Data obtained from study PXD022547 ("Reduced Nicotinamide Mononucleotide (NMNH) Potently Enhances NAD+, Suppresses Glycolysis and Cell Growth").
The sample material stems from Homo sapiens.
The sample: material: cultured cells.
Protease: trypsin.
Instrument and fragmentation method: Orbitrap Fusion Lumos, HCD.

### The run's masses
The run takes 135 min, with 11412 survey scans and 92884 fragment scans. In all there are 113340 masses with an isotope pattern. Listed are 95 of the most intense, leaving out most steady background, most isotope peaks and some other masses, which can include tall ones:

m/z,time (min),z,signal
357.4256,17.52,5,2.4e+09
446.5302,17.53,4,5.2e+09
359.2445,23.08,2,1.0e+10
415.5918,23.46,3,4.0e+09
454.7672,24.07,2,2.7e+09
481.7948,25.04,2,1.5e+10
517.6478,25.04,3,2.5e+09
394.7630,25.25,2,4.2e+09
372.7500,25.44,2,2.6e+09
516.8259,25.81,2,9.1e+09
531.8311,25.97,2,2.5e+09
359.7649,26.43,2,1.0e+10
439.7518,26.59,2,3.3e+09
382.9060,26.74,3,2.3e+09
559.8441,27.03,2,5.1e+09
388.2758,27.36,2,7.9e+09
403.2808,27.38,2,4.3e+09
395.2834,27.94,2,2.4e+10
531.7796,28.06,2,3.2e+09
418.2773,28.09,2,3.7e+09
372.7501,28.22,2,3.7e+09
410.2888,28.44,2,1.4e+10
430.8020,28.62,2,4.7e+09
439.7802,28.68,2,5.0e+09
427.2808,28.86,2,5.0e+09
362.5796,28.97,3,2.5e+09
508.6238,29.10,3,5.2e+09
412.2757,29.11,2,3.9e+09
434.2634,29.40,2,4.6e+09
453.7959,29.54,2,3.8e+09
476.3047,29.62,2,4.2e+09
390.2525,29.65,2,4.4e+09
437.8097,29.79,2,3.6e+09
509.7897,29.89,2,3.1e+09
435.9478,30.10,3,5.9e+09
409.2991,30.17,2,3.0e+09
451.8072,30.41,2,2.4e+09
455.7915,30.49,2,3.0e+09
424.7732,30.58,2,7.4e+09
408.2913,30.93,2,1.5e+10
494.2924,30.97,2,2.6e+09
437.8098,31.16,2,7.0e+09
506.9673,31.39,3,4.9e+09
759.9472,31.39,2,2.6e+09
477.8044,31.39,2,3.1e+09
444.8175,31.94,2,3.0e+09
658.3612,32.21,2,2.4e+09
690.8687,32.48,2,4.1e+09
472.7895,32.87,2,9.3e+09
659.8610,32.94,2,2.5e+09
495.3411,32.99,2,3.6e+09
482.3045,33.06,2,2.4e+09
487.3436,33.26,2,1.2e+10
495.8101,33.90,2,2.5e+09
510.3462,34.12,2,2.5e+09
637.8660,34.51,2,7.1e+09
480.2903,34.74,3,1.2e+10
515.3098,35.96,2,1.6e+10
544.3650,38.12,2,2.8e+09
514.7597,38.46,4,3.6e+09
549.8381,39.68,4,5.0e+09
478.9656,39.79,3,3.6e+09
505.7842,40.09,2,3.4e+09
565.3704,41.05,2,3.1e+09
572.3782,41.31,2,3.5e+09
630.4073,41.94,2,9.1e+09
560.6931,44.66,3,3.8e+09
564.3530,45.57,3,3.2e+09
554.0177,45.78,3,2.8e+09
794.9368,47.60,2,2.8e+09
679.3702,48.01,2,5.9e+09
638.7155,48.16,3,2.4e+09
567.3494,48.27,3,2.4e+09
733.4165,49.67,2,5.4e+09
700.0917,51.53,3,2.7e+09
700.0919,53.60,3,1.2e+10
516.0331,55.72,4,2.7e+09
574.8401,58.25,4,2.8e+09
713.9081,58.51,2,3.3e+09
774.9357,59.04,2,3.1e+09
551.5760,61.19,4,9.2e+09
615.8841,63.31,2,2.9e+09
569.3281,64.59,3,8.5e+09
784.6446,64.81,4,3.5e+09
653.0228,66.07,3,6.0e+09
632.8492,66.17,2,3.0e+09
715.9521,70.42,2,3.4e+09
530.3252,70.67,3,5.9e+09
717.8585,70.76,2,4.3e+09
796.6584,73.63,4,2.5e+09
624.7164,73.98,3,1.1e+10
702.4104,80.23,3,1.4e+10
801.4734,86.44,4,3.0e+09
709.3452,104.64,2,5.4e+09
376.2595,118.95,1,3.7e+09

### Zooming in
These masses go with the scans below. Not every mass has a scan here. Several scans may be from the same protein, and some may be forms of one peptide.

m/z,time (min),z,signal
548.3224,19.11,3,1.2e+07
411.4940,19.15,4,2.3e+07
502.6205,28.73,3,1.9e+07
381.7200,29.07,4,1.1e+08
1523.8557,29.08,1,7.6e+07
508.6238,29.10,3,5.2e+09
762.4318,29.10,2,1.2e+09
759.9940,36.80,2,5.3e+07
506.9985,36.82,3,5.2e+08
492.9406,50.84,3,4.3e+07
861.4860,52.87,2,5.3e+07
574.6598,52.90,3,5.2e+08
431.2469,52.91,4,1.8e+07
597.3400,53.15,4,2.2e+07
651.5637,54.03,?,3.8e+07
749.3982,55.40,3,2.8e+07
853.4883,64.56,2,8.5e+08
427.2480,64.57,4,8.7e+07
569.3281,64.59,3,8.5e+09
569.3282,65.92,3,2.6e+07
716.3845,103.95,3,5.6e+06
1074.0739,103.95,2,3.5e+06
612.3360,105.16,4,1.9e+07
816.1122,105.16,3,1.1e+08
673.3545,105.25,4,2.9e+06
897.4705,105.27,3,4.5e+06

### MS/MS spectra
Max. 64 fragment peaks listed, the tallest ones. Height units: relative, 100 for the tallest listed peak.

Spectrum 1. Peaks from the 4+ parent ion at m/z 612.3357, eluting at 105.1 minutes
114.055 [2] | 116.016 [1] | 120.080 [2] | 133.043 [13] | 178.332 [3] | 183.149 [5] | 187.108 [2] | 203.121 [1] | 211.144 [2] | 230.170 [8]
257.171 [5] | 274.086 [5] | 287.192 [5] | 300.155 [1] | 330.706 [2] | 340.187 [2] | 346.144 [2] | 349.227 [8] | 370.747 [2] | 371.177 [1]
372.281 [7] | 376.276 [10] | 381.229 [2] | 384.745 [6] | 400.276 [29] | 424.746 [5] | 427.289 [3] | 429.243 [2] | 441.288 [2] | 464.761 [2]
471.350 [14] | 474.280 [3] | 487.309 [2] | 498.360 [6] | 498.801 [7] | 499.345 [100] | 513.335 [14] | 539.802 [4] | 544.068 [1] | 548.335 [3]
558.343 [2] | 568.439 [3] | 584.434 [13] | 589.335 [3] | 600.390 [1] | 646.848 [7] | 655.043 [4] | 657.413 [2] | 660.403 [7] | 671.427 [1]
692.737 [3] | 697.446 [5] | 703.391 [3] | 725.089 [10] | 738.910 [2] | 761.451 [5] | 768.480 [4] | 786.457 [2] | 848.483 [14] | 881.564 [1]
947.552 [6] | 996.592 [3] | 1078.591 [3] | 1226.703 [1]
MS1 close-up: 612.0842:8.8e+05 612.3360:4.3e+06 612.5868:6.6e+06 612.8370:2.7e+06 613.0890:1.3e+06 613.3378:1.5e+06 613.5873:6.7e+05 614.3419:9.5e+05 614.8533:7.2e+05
Fragment assignments: 114.055 -> b1, 120.080 -> imm F, 133.043 -> imm C(cam), 230.170 -> cleaved tag, 257.171 -> y2^2, 274.086 -> b2, 300.155 -> internal ALD, 330.706 -> y3^2, 340.187 -> internal PLE, 346.144 -> internal DVM, 371.177 -> internal C[Carbamidomethyl]PL, 376.276 -> y1, 381.229 -> y4^2, 424.746 -> y5^2, 474.280 -> y6^2, 513.335 -> y2, 539.802 -> y7^2, 544.068 -> y15^4, 558.343 -> internal EK[TMT6plex]A, 589.335 -> y8^2, 600.390 -> internal LEK[TMT6plex], 646.848 -> y9^2, 655.043 -> y13^3, 657.413 -> internal K[TMT6plex]ALD, 660.403 -> y3, 671.427 -> internal LEK[TMT6plex]A, 692.737 -> y14^3, 697.446 -> internal PLEK[TMT6plex], 703.391 -> y10^2, 725.089 -> y15^3, 738.910 -> y11^2, 761.451 -> y4, 768.480 -> internal PLEK[TMT6plex]A, 848.483 -> y5, 881.564 -> internal PLEK[TMT6plex]AL, 947.552 -> y6, 1078.591 -> y7
Sequences that fit:
1. [Acetyl]-AC[Carbamidomethyl]PLEK[TMT6plex]ALDVMVSTFHK[TMT6plex] (confident, 99%)

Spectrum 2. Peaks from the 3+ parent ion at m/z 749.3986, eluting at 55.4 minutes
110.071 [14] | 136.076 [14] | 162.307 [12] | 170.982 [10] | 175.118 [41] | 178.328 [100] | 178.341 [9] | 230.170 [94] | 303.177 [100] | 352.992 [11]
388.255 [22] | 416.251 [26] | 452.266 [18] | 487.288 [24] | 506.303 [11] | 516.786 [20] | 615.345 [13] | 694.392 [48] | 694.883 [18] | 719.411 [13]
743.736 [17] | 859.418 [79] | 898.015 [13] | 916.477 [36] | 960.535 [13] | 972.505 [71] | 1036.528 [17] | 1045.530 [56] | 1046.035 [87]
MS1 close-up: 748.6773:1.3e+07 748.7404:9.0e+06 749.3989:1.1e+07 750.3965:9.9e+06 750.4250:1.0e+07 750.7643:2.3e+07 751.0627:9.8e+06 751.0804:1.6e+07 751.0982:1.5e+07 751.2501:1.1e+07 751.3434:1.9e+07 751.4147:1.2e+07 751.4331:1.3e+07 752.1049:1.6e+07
Fragment assignments: 175.118 -> y1, 230.170 -> cleaved tag, 303.177 -> y3, 388.255 -> a1, 416.251 -> b1, 452.266 -> y6^2, 487.288 -> b2, 516.786 -> y7^2, 615.345 -> b3, 694.392 -> y10^2, 859.418 -> b5, 972.505 -> b6, 1036.528 -> b14^2
Sequences that fit:
1. [TMT6plex]-WAQEDLLEEQK[TMT6plex]DGAR (confident, 99%)

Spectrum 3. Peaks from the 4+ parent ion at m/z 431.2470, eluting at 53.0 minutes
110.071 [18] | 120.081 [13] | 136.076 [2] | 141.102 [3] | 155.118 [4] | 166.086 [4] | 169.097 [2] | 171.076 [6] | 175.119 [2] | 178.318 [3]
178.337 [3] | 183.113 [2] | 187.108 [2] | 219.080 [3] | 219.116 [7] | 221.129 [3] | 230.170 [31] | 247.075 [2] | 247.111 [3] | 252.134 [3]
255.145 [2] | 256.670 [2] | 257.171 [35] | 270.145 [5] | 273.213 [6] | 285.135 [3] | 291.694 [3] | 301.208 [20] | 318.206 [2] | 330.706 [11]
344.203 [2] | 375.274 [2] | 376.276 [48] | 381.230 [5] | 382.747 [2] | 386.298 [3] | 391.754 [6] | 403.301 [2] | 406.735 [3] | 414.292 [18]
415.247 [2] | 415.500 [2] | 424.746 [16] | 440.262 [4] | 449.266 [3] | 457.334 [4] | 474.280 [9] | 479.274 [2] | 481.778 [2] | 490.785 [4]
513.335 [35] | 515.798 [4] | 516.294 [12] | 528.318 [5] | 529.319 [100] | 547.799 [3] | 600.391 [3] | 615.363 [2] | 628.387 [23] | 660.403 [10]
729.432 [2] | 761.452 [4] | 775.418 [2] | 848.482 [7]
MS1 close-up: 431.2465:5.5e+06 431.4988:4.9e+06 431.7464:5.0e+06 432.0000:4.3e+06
Relative to scan 1, the neutral mass is about 724.35 Da lighter. Shared peaks include scan 1's y2^2, y3, y3^2, y4, y4^2, y5, y5^2 and y6^2.
Fragment assignments: 110.071 -> imm H, 120.081 -> imm F, 169.097 -> internal VS-H2O, 187.108 -> internal VS, 219.116 -> internal VM[Oxidation]-CO, 230.170 -> cleaved tag, 247.111 -> internal VM[Oxidation], 257.171 -> y2^2, 273.213 -> a1, 285.135 -> internal FH, 301.208 -> b1, 330.706 -> y3^2, 376.276 -> y1, 381.230 -> y4^2, 386.298 -> a2, 414.292 -> b2, 415.247 -> precursor-CH4SO^4, 415.500 -> precursor-CH4SO^4 iso1, 424.746 -> y5^2, 474.280 -> y6^2, 513.335 -> y2, 515.798 -> y7-CH4SO^2, 529.319 -> b3, 547.799 -> y7^2, 600.391 -> a4, 628.387 -> b4, 660.403 -> y3, 761.452 -> y4, 775.418 -> b5, 848.482 -> y5
Sequences that fit:
1. [TMT6plex]-ALDVM[Oxidation]VSTFHK[TMT6plex] (confident, 99%)

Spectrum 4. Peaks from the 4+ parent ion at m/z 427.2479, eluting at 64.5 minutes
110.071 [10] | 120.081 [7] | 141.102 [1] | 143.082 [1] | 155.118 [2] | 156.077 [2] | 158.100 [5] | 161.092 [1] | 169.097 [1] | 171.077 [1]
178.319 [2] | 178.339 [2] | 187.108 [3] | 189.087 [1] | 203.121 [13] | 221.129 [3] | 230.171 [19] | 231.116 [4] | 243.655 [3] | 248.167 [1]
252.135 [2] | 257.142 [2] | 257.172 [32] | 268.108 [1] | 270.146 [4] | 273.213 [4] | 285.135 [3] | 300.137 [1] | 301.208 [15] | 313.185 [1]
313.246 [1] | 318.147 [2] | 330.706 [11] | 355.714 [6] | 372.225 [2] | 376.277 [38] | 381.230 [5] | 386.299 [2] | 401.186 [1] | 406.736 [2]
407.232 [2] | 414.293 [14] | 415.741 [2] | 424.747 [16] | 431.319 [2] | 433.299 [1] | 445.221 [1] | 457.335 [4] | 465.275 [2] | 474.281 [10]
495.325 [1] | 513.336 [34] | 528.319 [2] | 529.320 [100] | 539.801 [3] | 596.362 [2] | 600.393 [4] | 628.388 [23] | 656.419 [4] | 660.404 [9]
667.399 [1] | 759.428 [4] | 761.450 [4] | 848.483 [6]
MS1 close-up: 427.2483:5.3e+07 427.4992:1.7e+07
Relative to scan 3, the neutral mass is about 16.00 Da lighter. Shared peaks include that scan's y2^2, y3, y3^2, y4, y4^2, y5, y5^2 and y6^2. Shifted by that mass, divided by the ion's charge: scan 3's b5 to 759.428, y7^2 to 539.801.
Fragment assignments: 110.071 -> imm H, 120.081 -> imm F, 161.092 -> internal ST-CO, 169.097 -> internal VS-H2O, 171.077 -> internal ST-H2O, 187.108 -> internal VS, 189.087 -> internal ST, 203.121 -> internal VM-CO, 230.171 -> cleaved tag, 231.116 -> internal VM, 257.142 -> internal FH-CO, 257.172 -> y2^2, 273.213 -> a1, 285.135 -> internal FH, 300.137 -> internal MVS-H2O, 301.208 -> b1, 318.147 -> internal MVS, 330.706 -> y3^2, 372.225 -> y4-H2O^2, 376.277 -> y1, 381.230 -> y4^2, 386.299 -> a2, 414.293 -> b2, 415.741 -> y5-H2O^2, 424.747 -> y5^2, 465.275 -> y6-H2O^2, 474.281 -> y6^2, 495.325 -> y2-H2O, 513.336 -> y2, 529.320 -> b3, 539.801 -> y7^2, 600.393 -> a4, 628.388 -> b4, 660.404 -> y3, 759.428 -> b5, 761.450 -> y4, 848.483 -> y5
Sequences that fit:
1. [TMT6plex]-ALDVMVSTFHK[TMT6plex] (confident, 99%)

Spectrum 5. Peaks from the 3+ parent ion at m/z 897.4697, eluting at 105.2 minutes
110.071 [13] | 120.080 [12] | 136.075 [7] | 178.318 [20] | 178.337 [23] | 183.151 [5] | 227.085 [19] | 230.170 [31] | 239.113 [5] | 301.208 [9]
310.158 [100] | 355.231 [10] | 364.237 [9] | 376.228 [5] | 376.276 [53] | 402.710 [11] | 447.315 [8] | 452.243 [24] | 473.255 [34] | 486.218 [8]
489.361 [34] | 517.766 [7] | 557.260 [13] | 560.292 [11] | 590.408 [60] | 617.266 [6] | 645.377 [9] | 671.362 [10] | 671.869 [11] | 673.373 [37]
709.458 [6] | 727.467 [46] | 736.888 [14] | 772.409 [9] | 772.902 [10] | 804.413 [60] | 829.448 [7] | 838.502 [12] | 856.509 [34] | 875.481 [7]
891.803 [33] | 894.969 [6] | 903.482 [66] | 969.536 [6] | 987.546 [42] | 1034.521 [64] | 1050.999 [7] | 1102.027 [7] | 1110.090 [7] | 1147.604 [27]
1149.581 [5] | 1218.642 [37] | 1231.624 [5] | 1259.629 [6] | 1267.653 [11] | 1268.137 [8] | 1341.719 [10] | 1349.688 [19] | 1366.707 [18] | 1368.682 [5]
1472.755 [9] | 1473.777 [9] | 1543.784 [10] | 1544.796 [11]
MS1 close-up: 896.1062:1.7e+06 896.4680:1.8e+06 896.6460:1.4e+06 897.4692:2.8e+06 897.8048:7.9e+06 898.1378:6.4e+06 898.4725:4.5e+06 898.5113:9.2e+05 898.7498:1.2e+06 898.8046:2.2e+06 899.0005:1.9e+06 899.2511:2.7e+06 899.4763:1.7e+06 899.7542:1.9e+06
Fragment assignments: 110.071 -> imm H, 230.170 -> cleaved tag, 239.113 -> internal HT, 301.208 -> b1, 355.231 -> y4-H2O^2, 364.237 -> y4^2, 376.276 -> y1, 473.255 -> b3, 486.218 -> internal MK[Biotin], 489.361 -> y2, 557.260 -> internal AMK[Biotin], 560.292 -> b4, 590.408 -> y3, 617.266 -> internal MK[Biotin]M, 645.377 -> a5, 671.362 -> y7^2, 671.869 -> y7^2 iso1, 673.373 -> b5, 709.458 -> y4-H2O, 727.467 -> y4, 736.888 -> y8^2, 772.409 -> y9^2, 804.413 -> b6, 838.502 -> y5-H2O, 856.509 -> y5, 875.481 -> a7, 891.803 -> precursor-NH3^3, 903.482 -> b7, 969.536 -> y6-H2O, 987.546 -> y6, 1034.521 -> b8, 1050.999 -> b15^2, 1147.604 -> b9, 1218.642 -> b10, 1341.719 -> y7, 1349.688 -> b11, 1472.755 -> y8
Sequences that fit:
1. [TMT6plex]-AGDSLMVMIAMK[Biotin]MEHTIK[TMT6plex] (fairly confident, 90%)

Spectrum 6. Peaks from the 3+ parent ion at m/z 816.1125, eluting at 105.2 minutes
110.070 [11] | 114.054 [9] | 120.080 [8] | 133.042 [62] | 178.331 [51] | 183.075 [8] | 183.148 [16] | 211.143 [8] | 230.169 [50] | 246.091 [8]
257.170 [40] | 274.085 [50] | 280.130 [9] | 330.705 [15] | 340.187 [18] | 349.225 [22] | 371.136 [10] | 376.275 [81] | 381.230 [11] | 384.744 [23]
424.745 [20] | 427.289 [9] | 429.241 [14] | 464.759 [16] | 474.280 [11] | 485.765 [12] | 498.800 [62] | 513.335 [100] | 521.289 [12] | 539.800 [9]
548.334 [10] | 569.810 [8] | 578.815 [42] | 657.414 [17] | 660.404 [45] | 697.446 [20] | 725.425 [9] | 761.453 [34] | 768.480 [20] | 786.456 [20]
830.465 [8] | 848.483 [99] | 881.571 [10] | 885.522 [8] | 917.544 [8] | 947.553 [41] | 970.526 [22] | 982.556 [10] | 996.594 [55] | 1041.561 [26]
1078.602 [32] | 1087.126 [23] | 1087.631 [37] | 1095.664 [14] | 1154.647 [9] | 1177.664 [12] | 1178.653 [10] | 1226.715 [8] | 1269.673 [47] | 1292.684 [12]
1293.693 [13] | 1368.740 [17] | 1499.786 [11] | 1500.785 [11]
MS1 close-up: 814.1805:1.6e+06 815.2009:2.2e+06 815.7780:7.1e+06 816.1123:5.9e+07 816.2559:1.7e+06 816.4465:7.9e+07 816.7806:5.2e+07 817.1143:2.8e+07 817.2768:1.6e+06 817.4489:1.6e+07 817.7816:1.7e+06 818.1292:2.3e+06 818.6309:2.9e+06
The same neutral mass as scan 1, at another charge and at about the same time. Shared peaks include scan 1's y4, y4^2, y5, y5^2, y6, y6^2, y7 and y7^2.
Fragment assignments: 110.070 -> imm H, 114.054 -> b1, 120.080 -> imm F, 133.042 -> imm C(cam), 183.148 -> internal PL-CO, 211.143 -> internal PL, 230.169 -> cleaved tag, 246.091 -> a2, 257.170 -> y2^2, 274.085 -> b2, 330.705 -> y3^2, 340.187 -> internal PLE, 371.136 -> b3, 376.275 -> y1, 381.230 -> y4^2, 424.745 -> y5^2, 474.280 -> y6^2, 485.765 -> b6^2, 513.335 -> y2, 521.289 -> b7^2, 539.800 -> y7^2, 657.414 -> internal K[TMT6plex]ALD, 660.404 -> y3, 697.446 -> internal PLEK[TMT6plex], 761.453 -> y4, 768.480 -> internal PLEK[TMT6plex]A, 830.465 -> y5-H2O, 848.483 -> y5, 881.571 -> internal PLEK[TMT6plex]AL, 917.544 -> y12^2, 947.553 -> y6, 970.526 -> b6, 1041.561 -> b7, 1078.602 -> y7, 1087.126 -> y15^2, 1087.631 -> y15^2 iso1, 1154.647 -> b8, 1177.664 -> y8, 1269.673 -> b9, 1292.684 -> y9, 1293.693 -> y9 iso1, 1368.740 -> b10, 1499.786 -> b11, 1500.785 -> b11 iso1
Sequences that fit:
1. [Acetyl]-AC[Carbamidomethyl]PLEK[TMT6plex]ALDVMVSTFHK[TMT6plex] (confident, 99%)

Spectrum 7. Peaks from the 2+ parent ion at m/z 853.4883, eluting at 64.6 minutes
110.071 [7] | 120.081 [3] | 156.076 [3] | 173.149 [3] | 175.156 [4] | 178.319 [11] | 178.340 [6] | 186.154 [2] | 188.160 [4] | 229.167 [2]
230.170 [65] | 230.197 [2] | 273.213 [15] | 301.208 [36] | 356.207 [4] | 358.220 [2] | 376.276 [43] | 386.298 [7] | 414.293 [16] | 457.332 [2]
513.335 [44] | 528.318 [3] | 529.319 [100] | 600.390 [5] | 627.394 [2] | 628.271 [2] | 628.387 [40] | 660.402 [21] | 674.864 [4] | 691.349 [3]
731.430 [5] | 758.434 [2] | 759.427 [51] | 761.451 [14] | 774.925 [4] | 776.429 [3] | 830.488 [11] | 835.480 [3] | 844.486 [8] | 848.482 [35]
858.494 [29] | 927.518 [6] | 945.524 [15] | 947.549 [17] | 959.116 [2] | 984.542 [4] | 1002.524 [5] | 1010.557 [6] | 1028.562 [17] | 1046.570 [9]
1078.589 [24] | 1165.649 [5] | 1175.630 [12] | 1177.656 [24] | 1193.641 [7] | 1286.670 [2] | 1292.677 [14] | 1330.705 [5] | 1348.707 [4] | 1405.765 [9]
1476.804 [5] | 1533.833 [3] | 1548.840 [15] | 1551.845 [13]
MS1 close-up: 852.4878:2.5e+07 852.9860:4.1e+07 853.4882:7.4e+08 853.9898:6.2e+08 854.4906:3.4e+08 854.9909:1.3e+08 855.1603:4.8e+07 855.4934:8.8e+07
The same neutral mass as scan 4, at another charge and at about the same time. The peaks in common include that scan's b3, b4, b5, y1, y2, y3, y4 and y5.
Fragment assignments: 110.071 -> imm H, 120.081 -> imm F, 230.170 -> cleaved tag, 273.213 -> a1, 301.208 -> b1, 376.276 -> y1, 386.298 -> a2, 414.293 -> b2, 513.335 -> y2, 529.319 -> b3, 600.390 -> a4, 628.387 -> b4, 660.402 -> y3, 731.430 -> a5, 759.427 -> b5, 761.451 -> y4, 844.486 -> precursor-H2O^2, 848.482 -> y5, 858.494 -> b6, 927.518 -> b7-H2O, 945.524 -> b7, 947.549 -> y6, 1028.562 -> b8-H2O, 1046.570 -> b8, 1078.589 -> y7, 1165.649 -> a9, 1175.630 -> b9-H2O, 1177.656 -> y8, 1193.641 -> b9, 1292.677 -> y9, 1330.705 -> b10, 1405.765 -> y10
Sequences that fit:
1. [TMT6plex]-ALDVMVSTFHK[TMT6plex] (confident, 99%)

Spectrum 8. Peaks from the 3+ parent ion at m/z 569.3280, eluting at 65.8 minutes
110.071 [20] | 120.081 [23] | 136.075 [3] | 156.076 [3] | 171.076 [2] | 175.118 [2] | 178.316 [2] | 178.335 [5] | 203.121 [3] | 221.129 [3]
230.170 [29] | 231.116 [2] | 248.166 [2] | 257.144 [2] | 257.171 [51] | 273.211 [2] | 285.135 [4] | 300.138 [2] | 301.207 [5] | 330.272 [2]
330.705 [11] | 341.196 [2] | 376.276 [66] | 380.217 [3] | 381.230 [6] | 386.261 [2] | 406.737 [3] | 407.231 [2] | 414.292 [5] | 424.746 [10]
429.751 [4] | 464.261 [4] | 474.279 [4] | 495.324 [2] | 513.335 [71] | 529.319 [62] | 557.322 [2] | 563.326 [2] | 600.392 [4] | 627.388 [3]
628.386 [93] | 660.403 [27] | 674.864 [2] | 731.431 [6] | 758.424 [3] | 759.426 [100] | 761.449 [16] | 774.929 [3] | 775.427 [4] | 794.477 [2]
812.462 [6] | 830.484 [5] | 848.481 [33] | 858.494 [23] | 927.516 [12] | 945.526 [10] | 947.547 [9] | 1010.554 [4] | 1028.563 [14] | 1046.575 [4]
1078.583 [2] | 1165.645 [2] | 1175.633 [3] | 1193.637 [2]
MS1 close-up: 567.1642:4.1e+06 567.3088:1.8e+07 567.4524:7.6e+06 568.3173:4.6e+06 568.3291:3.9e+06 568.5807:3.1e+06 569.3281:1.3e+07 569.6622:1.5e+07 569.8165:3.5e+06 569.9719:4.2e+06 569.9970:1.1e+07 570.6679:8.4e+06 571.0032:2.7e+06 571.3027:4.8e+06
The same neutral mass as scan 7, at another charge. Shared peaks include scan 7's b9, y1, y2, y3, y4, y5, y6 and y7.
Fragment assignments: 110.071 -> imm H, 120.081 -> imm F, 203.121 -> internal VM-CO, 230.170 -> cleaved tag, 231.116 -> internal VM, 257.171 -> y2^2, 273.211 -> a1, 285.135 -> internal FH, 301.207 -> b1, 330.705 -> y3^2, 376.276 -> y1, 381.230 -> y4^2, 414.292 -> b2, 424.746 -> y5^2, 474.279 -> y6^2, 495.324 -> y2-H2O, 513.335 -> y2, 529.319 -> b3, 563.326 -> precursor-H2O^3, 600.392 -> a4, 628.386 -> b4, 660.403 -> y3, 731.431 -> a5, 759.426 -> b5, 761.449 -> y4, 848.481 -> y5, 858.494 -> b6, 927.516 -> b7-H2O, 945.526 -> b7, 947.547 -> y6, 1028.563 -> b8-H2O, 1046.575 -> b8, 1078.583 -> y7, 1165.645 -> a9, 1175.633 -> b9-H2O, 1193.637 -> b9
Sequences that fit:
1. [TMT6plex]-ALDVMVSTFHK[TMT6plex] (confident, 99%)

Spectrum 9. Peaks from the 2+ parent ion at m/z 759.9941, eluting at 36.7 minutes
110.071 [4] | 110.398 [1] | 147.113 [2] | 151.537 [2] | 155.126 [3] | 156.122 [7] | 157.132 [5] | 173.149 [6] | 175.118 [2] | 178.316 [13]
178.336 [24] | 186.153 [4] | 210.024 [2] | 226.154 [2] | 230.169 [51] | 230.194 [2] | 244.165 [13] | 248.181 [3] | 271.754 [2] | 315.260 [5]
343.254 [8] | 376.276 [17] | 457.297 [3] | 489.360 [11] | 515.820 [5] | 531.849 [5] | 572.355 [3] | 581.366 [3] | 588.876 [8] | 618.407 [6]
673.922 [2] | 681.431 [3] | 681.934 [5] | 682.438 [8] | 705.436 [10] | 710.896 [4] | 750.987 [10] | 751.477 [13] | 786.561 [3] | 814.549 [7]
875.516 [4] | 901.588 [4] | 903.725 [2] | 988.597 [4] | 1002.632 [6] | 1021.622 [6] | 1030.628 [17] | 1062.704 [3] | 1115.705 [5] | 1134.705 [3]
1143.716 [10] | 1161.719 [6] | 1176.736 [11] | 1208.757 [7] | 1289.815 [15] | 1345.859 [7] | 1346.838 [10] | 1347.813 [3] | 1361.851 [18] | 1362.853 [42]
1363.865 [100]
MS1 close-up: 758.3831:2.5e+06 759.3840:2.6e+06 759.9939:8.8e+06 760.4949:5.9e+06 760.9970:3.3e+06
Fragment assignments: 230.169 -> cleaved tag, 315.260 -> a1, 343.254 -> b1, 376.276 -> y1, 457.297 -> b2, 489.360 -> y2, 515.820 -> b5^2, 531.849 -> y5^2, 572.355 -> b6^2, 588.876 -> y6^2, 618.407 -> y3, 705.436 -> y4, 750.987 -> precursor-H2O^2, 751.477 -> precursor-NH3^2, 786.561 -> a3, 814.549 -> b3, 901.588 -> b4, 1002.632 -> a5, 1030.628 -> b5, 1062.704 -> y5, 1143.716 -> b6, 1176.736 -> y6
Sequences that fit:
1. [TMT6plex]-LNK[TMT6plex]SELK[TMT6plex] (confident, 99%)

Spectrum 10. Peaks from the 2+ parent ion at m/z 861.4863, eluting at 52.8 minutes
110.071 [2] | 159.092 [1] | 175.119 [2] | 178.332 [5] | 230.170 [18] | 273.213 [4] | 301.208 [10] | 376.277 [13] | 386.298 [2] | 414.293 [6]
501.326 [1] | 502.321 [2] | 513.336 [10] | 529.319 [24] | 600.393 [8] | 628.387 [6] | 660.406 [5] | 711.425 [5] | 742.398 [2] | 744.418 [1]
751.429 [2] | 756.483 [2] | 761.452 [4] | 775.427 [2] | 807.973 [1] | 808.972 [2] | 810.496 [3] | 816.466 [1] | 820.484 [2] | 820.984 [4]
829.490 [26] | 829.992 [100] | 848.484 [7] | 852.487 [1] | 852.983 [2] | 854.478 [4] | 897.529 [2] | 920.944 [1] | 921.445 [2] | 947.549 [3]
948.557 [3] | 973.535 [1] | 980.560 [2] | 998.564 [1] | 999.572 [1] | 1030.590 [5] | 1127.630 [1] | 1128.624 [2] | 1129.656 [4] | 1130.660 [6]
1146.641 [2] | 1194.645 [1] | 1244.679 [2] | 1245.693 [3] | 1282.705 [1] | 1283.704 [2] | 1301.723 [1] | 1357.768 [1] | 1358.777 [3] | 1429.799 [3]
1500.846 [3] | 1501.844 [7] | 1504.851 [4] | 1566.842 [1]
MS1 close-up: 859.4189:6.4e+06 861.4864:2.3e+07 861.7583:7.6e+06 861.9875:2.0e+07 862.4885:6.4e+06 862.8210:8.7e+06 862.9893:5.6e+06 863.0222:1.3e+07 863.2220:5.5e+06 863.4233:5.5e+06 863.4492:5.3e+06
The same neutral mass as scan 3, at another charge and at about the same time. The peaks in common include that scan's b3, b4, b5, y1, y2, y3, y4 and y5.
Fragment assignments: 110.071 -> imm H, 230.170 -> cleaved tag, 273.213 -> a1, 301.208 -> b1, 376.277 -> y1, 386.298 -> a2, 414.293 -> b2, 501.326 -> a3, 513.336 -> y2, 529.319 -> b3, 600.393 -> a4, 628.387 -> b4, 660.406 -> y3, 711.425 -> b5-CH4SO, 761.452 -> y4, 775.427 -> b5, 810.496 -> b6-CH4SO, 829.490 -> precursor-CH4SO^2, 848.484 -> y5, 852.487 -> precursor-H2O^2, 852.983 -> precursor-NH3^2, 897.529 -> b7-CH4SO, 947.549 -> y6, 948.557 -> y6 iso1, 1030.590 -> y7-CH4SO, 1129.656 -> y8-CH4SO, 1130.660 -> y8-CH4SO iso1, 1244.679 -> y9-CH4SO, 1282.705 -> b10-CH4SO, 1283.704 -> b10-CH4SO iso1, 1357.768 -> y10-CH4SO
Sequences that fit:
1. [TMT6plex]-ALDVM[Oxidation]VSTFHK[TMT6plex] (confident, 99%)

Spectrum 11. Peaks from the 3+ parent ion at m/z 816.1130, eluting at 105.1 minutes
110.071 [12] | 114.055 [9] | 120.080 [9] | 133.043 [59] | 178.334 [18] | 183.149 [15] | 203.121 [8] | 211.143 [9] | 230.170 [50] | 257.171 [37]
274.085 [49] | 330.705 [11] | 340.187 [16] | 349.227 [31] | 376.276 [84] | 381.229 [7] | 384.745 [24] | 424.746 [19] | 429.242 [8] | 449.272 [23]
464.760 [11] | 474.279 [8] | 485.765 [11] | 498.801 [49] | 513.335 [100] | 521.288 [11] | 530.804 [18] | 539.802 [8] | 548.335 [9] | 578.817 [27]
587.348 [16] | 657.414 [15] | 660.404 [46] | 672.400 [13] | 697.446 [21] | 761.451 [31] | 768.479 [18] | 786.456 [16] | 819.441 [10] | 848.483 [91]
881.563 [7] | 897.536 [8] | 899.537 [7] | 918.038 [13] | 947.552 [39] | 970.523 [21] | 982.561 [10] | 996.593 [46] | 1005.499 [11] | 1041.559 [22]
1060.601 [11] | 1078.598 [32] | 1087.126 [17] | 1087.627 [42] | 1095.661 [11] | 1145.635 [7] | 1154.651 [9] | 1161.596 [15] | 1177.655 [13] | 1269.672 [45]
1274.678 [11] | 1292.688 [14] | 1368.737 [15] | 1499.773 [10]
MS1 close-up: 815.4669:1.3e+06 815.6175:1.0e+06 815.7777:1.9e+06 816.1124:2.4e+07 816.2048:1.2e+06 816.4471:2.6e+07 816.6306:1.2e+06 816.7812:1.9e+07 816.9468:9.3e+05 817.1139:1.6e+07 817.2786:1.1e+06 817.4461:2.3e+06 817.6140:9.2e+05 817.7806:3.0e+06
The same precursor as scan 6 and at about the same time. Shared peaks include that scan's y5^2, y6, y6^2, y7, y7^2, y8, y9 and y15^2.
Fragment assignments: 110.071 -> imm H, 114.055 -> b1, 120.080 -> imm F, 133.043 -> imm C(cam), 183.149 -> internal PL-CO, 211.143 -> internal PL, 230.170 -> cleaved tag, 257.171 -> y2^2, 274.085 -> b2, 330.705 -> y3^2, 340.187 -> internal PLE, 376.276 -> y1, 381.229 -> y4^2, 424.746 -> y5^2, 474.279 -> y6^2, 485.765 -> b6^2, 513.335 -> y2, 521.288 -> b7^2, 539.802 -> y7^2, 657.414 -> internal K[TMT6plex]ALD, 660.404 -> y3, 697.446 -> internal PLEK[TMT6plex], 761.451 -> y4, 768.479 -> internal PLEK[TMT6plex]A, 848.483 -> y5, 881.563 -> internal PLEK[TMT6plex]AL, 947.552 -> y6, 970.523 -> b6, 1041.559 -> b7, 1078.598 -> y7, 1087.126 -> y15^2, 1087.627 -> y15^2 iso1, 1154.651 -> b8, 1177.655 -> y8, 1269.672 -> b9, 1274.678 -> y9-H2O, 1292.688 -> y9, 1368.737 -> b10, 1499.773 -> b11
Sequences that fit:
1. [Acetyl]-AC[Carbamidomethyl]PLEK[TMT6plex]ALDVMVSTFHK[TMT6plex] (confident, 99%)

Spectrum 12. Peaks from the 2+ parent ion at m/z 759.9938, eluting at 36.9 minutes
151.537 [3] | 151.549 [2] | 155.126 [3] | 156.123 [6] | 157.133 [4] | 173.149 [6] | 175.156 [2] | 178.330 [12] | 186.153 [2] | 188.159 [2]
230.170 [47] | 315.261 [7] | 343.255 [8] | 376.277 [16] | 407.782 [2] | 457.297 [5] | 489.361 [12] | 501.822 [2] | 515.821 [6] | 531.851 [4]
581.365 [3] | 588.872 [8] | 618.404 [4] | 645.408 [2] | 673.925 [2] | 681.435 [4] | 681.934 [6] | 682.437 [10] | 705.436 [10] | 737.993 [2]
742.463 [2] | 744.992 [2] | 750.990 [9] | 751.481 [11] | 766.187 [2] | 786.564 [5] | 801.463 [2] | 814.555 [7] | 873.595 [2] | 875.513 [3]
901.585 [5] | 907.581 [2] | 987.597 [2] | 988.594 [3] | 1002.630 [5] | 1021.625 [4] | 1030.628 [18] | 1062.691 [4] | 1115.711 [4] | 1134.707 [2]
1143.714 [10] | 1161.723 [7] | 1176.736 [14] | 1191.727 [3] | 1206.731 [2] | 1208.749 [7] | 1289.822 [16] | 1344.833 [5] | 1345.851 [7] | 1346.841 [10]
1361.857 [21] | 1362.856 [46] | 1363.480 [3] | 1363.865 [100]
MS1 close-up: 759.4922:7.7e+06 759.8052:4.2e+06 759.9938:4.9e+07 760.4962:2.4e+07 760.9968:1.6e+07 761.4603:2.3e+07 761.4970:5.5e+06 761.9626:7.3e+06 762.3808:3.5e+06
The same precursor as scan 9 and at about the same time. Recurring here: scan 9's y1, y2, y3, y4, y5, y5^2, y6 and y6^2.
Fragment assignments: 230.170 -> cleaved tag, 315.261 -> a1, 343.255 -> b1, 376.277 -> y1, 457.297 -> b2, 489.361 -> y2, 515.821 -> b5^2, 531.851 -> y5^2, 588.872 -> y6^2, 618.404 -> y3, 705.436 -> y4, 750.990 -> precursor-H2O^2, 751.481 -> precursor-NH3^2, 786.564 -> a3, 814.555 -> b3, 873.595 -> a4, 901.585 -> b4, 1002.630 -> a5, 1030.628 -> b5, 1062.691 -> y5, 1143.714 -> b6, 1176.736 -> y6
Sequences that fit:
1. [TMT6plex]-LNK[TMT6plex]SELK[TMT6plex] (confident, 99%)

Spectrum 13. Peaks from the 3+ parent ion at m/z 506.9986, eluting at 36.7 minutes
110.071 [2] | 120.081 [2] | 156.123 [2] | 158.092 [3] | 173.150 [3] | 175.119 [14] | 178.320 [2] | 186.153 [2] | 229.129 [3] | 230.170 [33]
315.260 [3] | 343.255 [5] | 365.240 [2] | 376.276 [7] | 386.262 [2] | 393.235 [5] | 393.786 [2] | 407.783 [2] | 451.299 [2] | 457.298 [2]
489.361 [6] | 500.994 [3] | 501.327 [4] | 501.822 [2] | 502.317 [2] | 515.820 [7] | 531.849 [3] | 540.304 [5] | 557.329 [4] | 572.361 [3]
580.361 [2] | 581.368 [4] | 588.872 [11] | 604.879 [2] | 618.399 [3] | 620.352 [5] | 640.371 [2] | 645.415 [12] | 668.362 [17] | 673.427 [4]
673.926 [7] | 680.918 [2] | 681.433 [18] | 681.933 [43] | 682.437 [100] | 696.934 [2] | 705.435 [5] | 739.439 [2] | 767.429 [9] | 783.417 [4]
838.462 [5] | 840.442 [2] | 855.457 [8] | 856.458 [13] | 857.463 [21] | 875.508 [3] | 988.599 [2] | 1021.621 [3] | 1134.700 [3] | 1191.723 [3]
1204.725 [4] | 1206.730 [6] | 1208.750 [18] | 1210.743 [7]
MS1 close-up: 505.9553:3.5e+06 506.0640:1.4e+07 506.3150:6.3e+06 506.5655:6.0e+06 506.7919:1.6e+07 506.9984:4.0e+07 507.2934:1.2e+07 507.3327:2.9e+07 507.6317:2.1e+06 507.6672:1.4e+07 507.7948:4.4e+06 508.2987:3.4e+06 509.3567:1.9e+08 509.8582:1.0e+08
The same neutral mass as scan 9, at another charge and at about the same time. Shared peaks include that scan's b5^2, b6^2, y1, y2, y3, y4, y5^2 and y6^2.
Fragment assignments: 230.170 -> cleaved tag, 315.260 -> a1, 343.255 -> b1, 376.276 -> y1, 407.783 -> b3^2, 451.299 -> b4^2, 457.298 -> b2, 489.361 -> y2, 500.994 -> precursor-H2O^3, 501.327 -> precursor-NH3^3, 515.820 -> b5^2, 531.849 -> y5^2, 572.361 -> b6^2, 580.361 -> y6-NH3^2, 588.872 -> y6^2, 618.399 -> y3, 705.435 -> y4
Sequences that fit:
1. [TMT6plex]-LNK[TMT6plex]SELK[TMT6plex] (fairly confident, 90%)

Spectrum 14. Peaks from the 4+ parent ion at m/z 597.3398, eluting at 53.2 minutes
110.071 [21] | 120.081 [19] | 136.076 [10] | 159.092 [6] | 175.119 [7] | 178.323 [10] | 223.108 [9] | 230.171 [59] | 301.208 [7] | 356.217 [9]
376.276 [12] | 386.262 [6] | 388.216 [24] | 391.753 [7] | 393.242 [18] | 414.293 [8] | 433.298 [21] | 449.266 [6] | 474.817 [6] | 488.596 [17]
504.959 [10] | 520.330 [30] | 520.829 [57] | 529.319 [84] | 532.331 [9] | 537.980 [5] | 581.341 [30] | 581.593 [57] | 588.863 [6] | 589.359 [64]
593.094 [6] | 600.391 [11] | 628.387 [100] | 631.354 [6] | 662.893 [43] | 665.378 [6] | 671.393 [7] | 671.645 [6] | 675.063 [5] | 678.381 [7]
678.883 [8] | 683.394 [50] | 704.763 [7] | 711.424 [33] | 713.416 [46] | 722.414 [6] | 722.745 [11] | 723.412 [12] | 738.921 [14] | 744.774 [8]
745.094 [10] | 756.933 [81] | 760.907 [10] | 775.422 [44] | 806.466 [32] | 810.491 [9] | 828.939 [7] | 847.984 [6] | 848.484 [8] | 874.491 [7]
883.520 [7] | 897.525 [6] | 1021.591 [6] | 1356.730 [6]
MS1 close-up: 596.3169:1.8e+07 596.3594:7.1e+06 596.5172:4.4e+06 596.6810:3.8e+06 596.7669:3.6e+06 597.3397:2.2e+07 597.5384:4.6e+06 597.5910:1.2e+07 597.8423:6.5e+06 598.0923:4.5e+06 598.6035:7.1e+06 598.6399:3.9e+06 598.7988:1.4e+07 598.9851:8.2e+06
Relative to scan 3, this peptide measures about 664.37 Da heavier. The peaks in common include that scan's b1, b2, b3, b4, b5 and y1. Moved by the same mass, divided by the ion's charge: scan 3's y2^2 to 589.359 (y6^2 here), y3^2 to 662.893 (y7^2 here), y4^2 to 713.416 (y8^2 here), y5^2 to 756.933 (y9^2 here), y6^2 to 806.466 (y10^2 here).
Fragment assignments: 110.071 -> imm H, 120.081 -> imm F, 136.076 -> imm Y, 230.171 -> cleaved tag, 301.208 -> b1, 376.276 -> y1, 393.242 -> y6^3, 414.293 -> b2, 433.298 -> y2, 504.959 -> y9^3, 520.330 -> y3, 520.829 -> y5^2, 529.319 -> b3, 537.980 -> y10^3, 581.341 -> precursor-CH4SO^4, 581.593 -> precursor-CH4SO^4 iso1, 589.359 -> y6^2, 600.391 -> a4, 628.387 -> b4, 662.893 -> y7^2, 665.378 -> y4-H2O, 683.394 -> y4, 711.424 -> b5-CH4SO, 713.416 -> y8^2, 756.933 -> y9^2, 775.422 -> b5, 806.466 -> y10^2, 810.491 -> b6-CH4SO, 874.491 -> b6, 897.525 -> b7-CH4SO
Sequences that fit:
1. [TMT6plex]-ALDVM[Oxidation]VSTFHK[TMT6plex]YSGK[TMT6plex] (confident, 99%)

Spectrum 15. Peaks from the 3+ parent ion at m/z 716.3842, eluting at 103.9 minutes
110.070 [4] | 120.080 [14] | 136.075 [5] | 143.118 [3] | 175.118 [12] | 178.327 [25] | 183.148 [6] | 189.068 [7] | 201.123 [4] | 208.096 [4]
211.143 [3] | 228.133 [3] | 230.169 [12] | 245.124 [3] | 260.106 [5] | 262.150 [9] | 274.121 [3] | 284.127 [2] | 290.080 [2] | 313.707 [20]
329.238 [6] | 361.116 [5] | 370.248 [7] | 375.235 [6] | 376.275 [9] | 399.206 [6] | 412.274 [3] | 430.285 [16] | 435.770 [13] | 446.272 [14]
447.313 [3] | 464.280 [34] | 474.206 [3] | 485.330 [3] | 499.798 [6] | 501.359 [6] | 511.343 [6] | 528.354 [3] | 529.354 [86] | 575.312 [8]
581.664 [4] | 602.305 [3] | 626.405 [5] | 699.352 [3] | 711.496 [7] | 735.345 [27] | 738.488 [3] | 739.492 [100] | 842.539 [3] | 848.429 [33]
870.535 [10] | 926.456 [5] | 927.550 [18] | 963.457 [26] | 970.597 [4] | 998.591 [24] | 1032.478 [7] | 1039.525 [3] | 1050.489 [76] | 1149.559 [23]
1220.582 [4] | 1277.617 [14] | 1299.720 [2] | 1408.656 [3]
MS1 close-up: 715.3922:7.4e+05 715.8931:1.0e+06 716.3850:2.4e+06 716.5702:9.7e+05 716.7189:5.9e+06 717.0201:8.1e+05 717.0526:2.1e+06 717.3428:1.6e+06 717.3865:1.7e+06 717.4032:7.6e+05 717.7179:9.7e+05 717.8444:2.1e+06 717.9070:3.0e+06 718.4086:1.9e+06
Fragment assignments: 175.118 -> y1, 183.148 -> internal PL-CO, 189.068 -> internal MG, 201.123 -> internal TV, 211.143 -> internal PL, 228.133 -> internal GAV, 230.169 -> cleaved tag, 245.124 -> y2-NH3, 260.106 -> internal MGA, 262.150 -> y2, 274.121 -> internal LC[Carbamidomethyl], 290.080 -> internal C[Carbamidomethyl]E, 329.238 -> b1, 361.116 -> internal C[Carbamidomethyl]EA, 375.235 -> y3, 399.206 -> internal PLMG, 412.274 -> b2-H2O, 430.285 -> b2, 446.272 -> y4, 501.359 -> a3, 511.343 -> b3-H2O, 529.354 -> b3, 575.312 -> y5, 626.405 -> b4, 711.496 -> a5, 735.345 -> y6, 739.492 -> b5, 842.539 -> a6, 848.429 -> y7, 870.535 -> b6, 927.550 -> b7, 963.457 -> y8, 970.597 -> a8, 998.591 -> b8, 1032.478 -> y9-H2O, 1050.489 -> y9, 1149.559 -> y10, 1220.582 -> y11, 1277.617 -> y12, 1299.720 -> b11, 1408.656 -> y13
Sequences that fit:
1. [TMT6plex]-VTVPLMGAVSDLC[Carbamidomethyl]EALSR (confident, 99%)

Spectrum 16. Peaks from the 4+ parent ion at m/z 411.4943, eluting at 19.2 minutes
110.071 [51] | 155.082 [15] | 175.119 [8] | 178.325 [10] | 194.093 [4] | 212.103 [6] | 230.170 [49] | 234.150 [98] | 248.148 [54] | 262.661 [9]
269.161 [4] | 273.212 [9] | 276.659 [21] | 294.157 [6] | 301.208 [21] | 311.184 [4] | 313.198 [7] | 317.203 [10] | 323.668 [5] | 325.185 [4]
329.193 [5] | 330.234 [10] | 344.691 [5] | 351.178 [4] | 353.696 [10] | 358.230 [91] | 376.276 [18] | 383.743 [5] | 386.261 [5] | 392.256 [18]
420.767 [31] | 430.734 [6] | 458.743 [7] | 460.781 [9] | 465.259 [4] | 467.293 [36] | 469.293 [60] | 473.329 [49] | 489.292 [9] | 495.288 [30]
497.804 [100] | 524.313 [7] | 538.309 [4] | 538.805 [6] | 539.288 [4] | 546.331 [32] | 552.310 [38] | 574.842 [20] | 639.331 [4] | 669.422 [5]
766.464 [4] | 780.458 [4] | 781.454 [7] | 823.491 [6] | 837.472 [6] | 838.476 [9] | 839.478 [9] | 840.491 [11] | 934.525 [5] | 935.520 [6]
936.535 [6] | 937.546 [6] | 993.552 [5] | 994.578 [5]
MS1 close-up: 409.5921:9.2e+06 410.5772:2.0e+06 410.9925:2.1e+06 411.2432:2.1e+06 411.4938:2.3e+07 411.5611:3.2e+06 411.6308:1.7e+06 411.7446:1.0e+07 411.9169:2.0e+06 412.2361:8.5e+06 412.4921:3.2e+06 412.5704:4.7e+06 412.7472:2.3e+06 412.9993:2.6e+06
Fragment assignments: 110.071 -> imm H, 155.082 -> internal GP, 212.103 -> internal GPG, 230.170 -> cleaved tag, 248.148 -> b3^2, 273.212 -> a1, 276.659 -> b4^2, 301.208 -> b1, 311.184 -> internal PGR, 313.198 -> y7^3, 325.185 -> b5^2, 330.234 -> a2, 344.691 -> b6-H2O^2, 353.696 -> b6^2, 358.230 -> b2, 376.276 -> y1, 383.743 -> y5-NH3^2, 392.256 -> y5^2, 420.767 -> y6^2, 430.734 -> b8^2, 460.781 -> y7-NH3^2, 465.259 -> internal PGPGR, 467.293 -> a3, 469.293 -> y7^2, 473.329 -> y2, 489.292 -> y8-NH3^2, 495.288 -> b3, 497.804 -> y8^2, 524.313 -> a4, 546.331 -> y9^2, 552.310 -> b4, 574.842 -> y10^2, 669.422 -> y4-NH3
Sequences that fit:
1. [TMT6plex]-AGHGPGPGPGRPK[TMT6plex] (confident, 99%)

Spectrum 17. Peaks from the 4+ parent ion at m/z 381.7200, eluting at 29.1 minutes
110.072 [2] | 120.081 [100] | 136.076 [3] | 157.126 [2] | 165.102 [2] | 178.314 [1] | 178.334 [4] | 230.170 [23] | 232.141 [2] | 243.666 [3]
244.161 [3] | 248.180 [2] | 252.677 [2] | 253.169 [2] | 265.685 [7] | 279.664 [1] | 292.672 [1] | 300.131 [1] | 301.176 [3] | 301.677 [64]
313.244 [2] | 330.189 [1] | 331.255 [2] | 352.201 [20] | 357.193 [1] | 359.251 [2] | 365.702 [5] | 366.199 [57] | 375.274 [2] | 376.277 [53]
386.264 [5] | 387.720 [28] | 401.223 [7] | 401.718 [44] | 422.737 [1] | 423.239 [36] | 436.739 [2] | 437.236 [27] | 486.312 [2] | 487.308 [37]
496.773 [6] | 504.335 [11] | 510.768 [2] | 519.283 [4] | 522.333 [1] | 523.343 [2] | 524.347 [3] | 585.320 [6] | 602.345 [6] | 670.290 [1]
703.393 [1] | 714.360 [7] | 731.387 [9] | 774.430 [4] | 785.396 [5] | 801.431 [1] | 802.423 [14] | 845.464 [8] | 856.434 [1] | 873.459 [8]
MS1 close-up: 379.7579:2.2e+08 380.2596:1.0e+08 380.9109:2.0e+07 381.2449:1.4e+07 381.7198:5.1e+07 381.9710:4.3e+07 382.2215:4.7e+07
Fragment assignments: 120.081 -> imm F, 230.170 -> cleaved tag, 244.161 -> b2^2, 292.672 -> b3-H2O^2, 301.677 -> b3^2, 357.193 -> b4-H2O^2, 359.251 -> y1-NH3, 366.199 -> b4^2, 376.277 -> y1, 401.718 -> b5^2, 437.236 -> b6^2, 487.308 -> y2-NH3, 504.335 -> y2, 510.768 -> b7^2, 519.283 -> y7^2, 585.320 -> b3-NH3, 602.345 -> b3, 703.393 -> a4, 714.360 -> b4-NH3, 731.387 -> b4, 774.430 -> a5, 785.396 -> b5-NH3, 802.423 -> b5, 845.464 -> a6, 856.434 -> b6-NH3, 873.459 -> b6
Sequences that fit:
1. [TMT6plex]-RTDEAAFQK[TMT6plex] (confident, 99%)

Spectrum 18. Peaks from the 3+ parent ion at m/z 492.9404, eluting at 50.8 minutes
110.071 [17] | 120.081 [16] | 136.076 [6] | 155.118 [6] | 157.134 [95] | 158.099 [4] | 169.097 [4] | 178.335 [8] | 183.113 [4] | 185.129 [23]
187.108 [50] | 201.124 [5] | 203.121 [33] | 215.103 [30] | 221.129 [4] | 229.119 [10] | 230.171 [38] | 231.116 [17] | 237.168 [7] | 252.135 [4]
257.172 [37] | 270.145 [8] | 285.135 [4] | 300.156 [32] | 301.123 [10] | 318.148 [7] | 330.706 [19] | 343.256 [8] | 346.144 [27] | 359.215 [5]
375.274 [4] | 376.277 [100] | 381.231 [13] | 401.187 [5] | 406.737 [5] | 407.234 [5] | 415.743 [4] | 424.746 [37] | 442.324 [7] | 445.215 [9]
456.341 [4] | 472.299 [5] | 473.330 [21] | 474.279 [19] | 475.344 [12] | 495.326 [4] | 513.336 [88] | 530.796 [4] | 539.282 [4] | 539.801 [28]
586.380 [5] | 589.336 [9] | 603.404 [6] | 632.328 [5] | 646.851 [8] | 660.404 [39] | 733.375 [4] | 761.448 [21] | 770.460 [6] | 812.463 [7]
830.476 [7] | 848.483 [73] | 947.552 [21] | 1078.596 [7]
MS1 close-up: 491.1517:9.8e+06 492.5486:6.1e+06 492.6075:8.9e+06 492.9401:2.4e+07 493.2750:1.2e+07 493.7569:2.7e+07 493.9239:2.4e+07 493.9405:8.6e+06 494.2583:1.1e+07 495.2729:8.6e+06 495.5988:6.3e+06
Compared with scan 7, this peptide measures about 229.16 Da lighter. Recurring here: that scan's y1, y2, y3, y4, y5, y6 and y7. Shifted by that mass: scan 7's b2 to 185.129, b3 to 300.156.
Fragment assignments: 110.071 -> imm H, 120.081 -> imm F, 157.134 -> a2, 169.097 -> internal VS-H2O, 185.129 -> b2, 187.108 -> internal VS, 201.124 -> internal LD-CO, 203.121 -> internal VM-CO, 215.103 -> internal DV, 229.119 -> internal LD, 230.171 -> cleaved tag, 231.116 -> internal VM, 257.172 -> y2^2, 285.135 -> internal FH, 300.156 -> b3, 318.148 -> internal MVS, 330.706 -> y3^2, 346.144 -> internal DVM, 376.277 -> y1, 381.231 -> y4^2, 415.743 -> y5-H2O^2, 424.746 -> y5^2, 445.215 -> internal DVMV, 474.279 -> y6^2, 495.326 -> y2-H2O, 513.336 -> y2, 530.796 -> y7-H2O^2, 539.801 -> y7^2, 589.336 -> y8^2, 646.851 -> y9^2, 660.404 -> y3, 761.448 -> y4, 830.476 -> y5-H2O, 848.483 -> y5, 947.552 -> y6, 1078.596 -> y7
Sequences that fit:
1. ALDVMVSTFHK[TMT6plex] (confident, 99%)

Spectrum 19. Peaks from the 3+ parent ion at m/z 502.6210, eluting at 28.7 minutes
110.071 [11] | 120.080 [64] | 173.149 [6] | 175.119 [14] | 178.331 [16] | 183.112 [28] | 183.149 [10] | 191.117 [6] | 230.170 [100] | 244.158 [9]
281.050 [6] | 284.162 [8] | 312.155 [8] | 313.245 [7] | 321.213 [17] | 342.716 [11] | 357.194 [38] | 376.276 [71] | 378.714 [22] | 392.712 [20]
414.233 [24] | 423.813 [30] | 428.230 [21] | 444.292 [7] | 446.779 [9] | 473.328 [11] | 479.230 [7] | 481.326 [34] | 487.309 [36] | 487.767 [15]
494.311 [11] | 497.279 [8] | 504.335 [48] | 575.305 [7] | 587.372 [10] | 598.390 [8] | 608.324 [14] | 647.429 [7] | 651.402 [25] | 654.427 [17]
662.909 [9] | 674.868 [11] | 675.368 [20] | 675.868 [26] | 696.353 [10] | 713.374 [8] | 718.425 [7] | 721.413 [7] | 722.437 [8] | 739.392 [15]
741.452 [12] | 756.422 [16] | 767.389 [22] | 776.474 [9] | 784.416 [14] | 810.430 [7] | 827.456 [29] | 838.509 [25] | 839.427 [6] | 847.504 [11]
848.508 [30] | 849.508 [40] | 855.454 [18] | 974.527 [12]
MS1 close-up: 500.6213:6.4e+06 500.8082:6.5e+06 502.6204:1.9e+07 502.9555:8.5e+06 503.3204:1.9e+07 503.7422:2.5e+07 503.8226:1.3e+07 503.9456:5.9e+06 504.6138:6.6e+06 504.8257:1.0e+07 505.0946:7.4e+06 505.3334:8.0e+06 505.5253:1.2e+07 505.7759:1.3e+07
Compared with scan 17, this peptide measures about 18.01 Da lighter. The peaks in common include that scan's y1 and y2. Moved by the same mass, divided by the ion's charge: that scan's b4 to 713.374, b4^2 to 357.194, b5 to 784.416, b5^2 to 392.712, b6 to 855.454.
Fragment assignments: 120.080 -> imm F, 230.170 -> cleaved tag, 284.162 -> b3-NH3^2, 357.194 -> b4^2, 376.276 -> y1, 392.712 -> b5^2, 428.230 -> b6^2, 487.309 -> y2-NH3, 504.335 -> y2, 651.402 -> y3, 696.353 -> b4-NH3, 713.374 -> b4, 722.437 -> y4, 756.422 -> a5, 767.389 -> b5-NH3, 784.416 -> b5, 827.456 -> a6, 855.454 -> b6
Sequences that fit:
1. [TMT6plex]-RTD[Dehydrated]EAAFQK[TMT6plex] (tentative, 55%)
2. [TMT6plex]-RT[Dehydrated]DEAAFQK[TMT6plex] (doubtful, 25%)
3. [TMT6plex]-RTDE[Dehydrated]AAFQK[TMT6plex] (doubtful, 10%)
Localization is not certain.

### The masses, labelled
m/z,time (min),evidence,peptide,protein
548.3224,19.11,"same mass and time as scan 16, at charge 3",[TMT6plex]-AGHGPGPGPGRPK[TMT6plex],TADA3
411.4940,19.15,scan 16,[TMT6plex]-AGHGPGPGPGRPK[TMT6plex],TADA3
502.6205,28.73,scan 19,[TMT6plex]-RTD[Dehydrated]EAAFQK[TMT6plex] (site uncertain),S100A4
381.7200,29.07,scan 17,[TMT6plex]-RTDEAAFQK[TMT6plex],S100A4
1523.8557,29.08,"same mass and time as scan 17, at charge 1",[TMT6plex]-RTDEAAFQK[TMT6plex],S100A4
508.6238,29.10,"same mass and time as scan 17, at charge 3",[TMT6plex]-RTDEAAFQK[TMT6plex],S100A4
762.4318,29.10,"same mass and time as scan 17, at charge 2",[TMT6plex]-RTDEAAFQK[TMT6plex],S100A4
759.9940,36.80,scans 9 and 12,[TMT6plex]-LNK[TMT6plex]SELK[TMT6plex],S100A4
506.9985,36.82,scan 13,[TMT6plex]-LNK[TMT6plex]SELK[TMT6plex],S100A4
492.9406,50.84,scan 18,ALDVMVSTFHK[TMT6plex],S100A4
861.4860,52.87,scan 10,[TMT6plex]-ALDVM[Oxidation]VSTFHK[TMT6plex],S100A4
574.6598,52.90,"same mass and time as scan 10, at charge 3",[TMT6plex]-ALDVM[Oxidation]VSTFHK[TMT6plex],S100A4
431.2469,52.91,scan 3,[TMT6plex]-ALDVM[Oxidation]VSTFHK[TMT6plex],S100A4
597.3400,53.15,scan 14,[TMT6plex]-ALDVM[Oxidation]VSTFHK[TMT6plex]YSGK[TMT6plex],S100A4
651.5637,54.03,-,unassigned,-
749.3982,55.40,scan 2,[TMT6plex]-WAQEDLLEEQK[TMT6plex]DGAR,TADA3
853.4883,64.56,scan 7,[TMT6plex]-ALDVMVSTFHK[TMT6plex],S100A4
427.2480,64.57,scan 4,[TMT6plex]-ALDVMVSTFHK[TMT6plex],S100A4
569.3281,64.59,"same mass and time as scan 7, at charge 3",[TMT6plex]-ALDVMVSTFHK[TMT6plex],S100A4
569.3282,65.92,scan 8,[TMT6plex]-ALDVMVSTFHK[TMT6plex],S100A4
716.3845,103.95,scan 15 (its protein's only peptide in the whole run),[TMT6plex]-VTVPLMGAVSDLC[Carbamidomethyl]EALSR,USP4 (rests on one peptide)
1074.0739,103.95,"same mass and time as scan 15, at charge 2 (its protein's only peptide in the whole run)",[TMT6plex]-VTVPLMGAVSDLC[Carbamidomethyl]EALSR,USP4 (rests on one peptide)
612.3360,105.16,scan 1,[Acetyl]-AC[Carbamidomethyl]PLEK[TMT6plex]ALDVMVSTFHK[TMT6plex],S100A4
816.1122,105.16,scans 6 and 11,[Acetyl]-AC[Carbamidomethyl]PLEK[TMT6plex]ALDVMVSTFHK[TMT6plex],S100A4
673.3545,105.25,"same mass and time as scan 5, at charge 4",[TMT6plex]-AGDSLMVMIAMK[Biotin]MEHTIK[TMT6plex],MCCC1
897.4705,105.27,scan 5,[TMT6plex]-AGDSLMVMIAMK[Biotin]MEHTIK[TMT6plex],MCCC1

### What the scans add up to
- Scans 1, 3, 4, 6, 7, 8, 9, 10, 11, 12, 13, 14, 17, 18 and 19: 5 peptides of Protein S100-A4 (S100A4, P26447). These scans cover residues 2-22, 29-35 and 49-57 of its 101 residues.
- Scans 2 and 16: 2 peptides of Transcriptional adapter 3 (TADA3, O75528). These scans cover residues 110-122 and 200-214 of its 432 residues.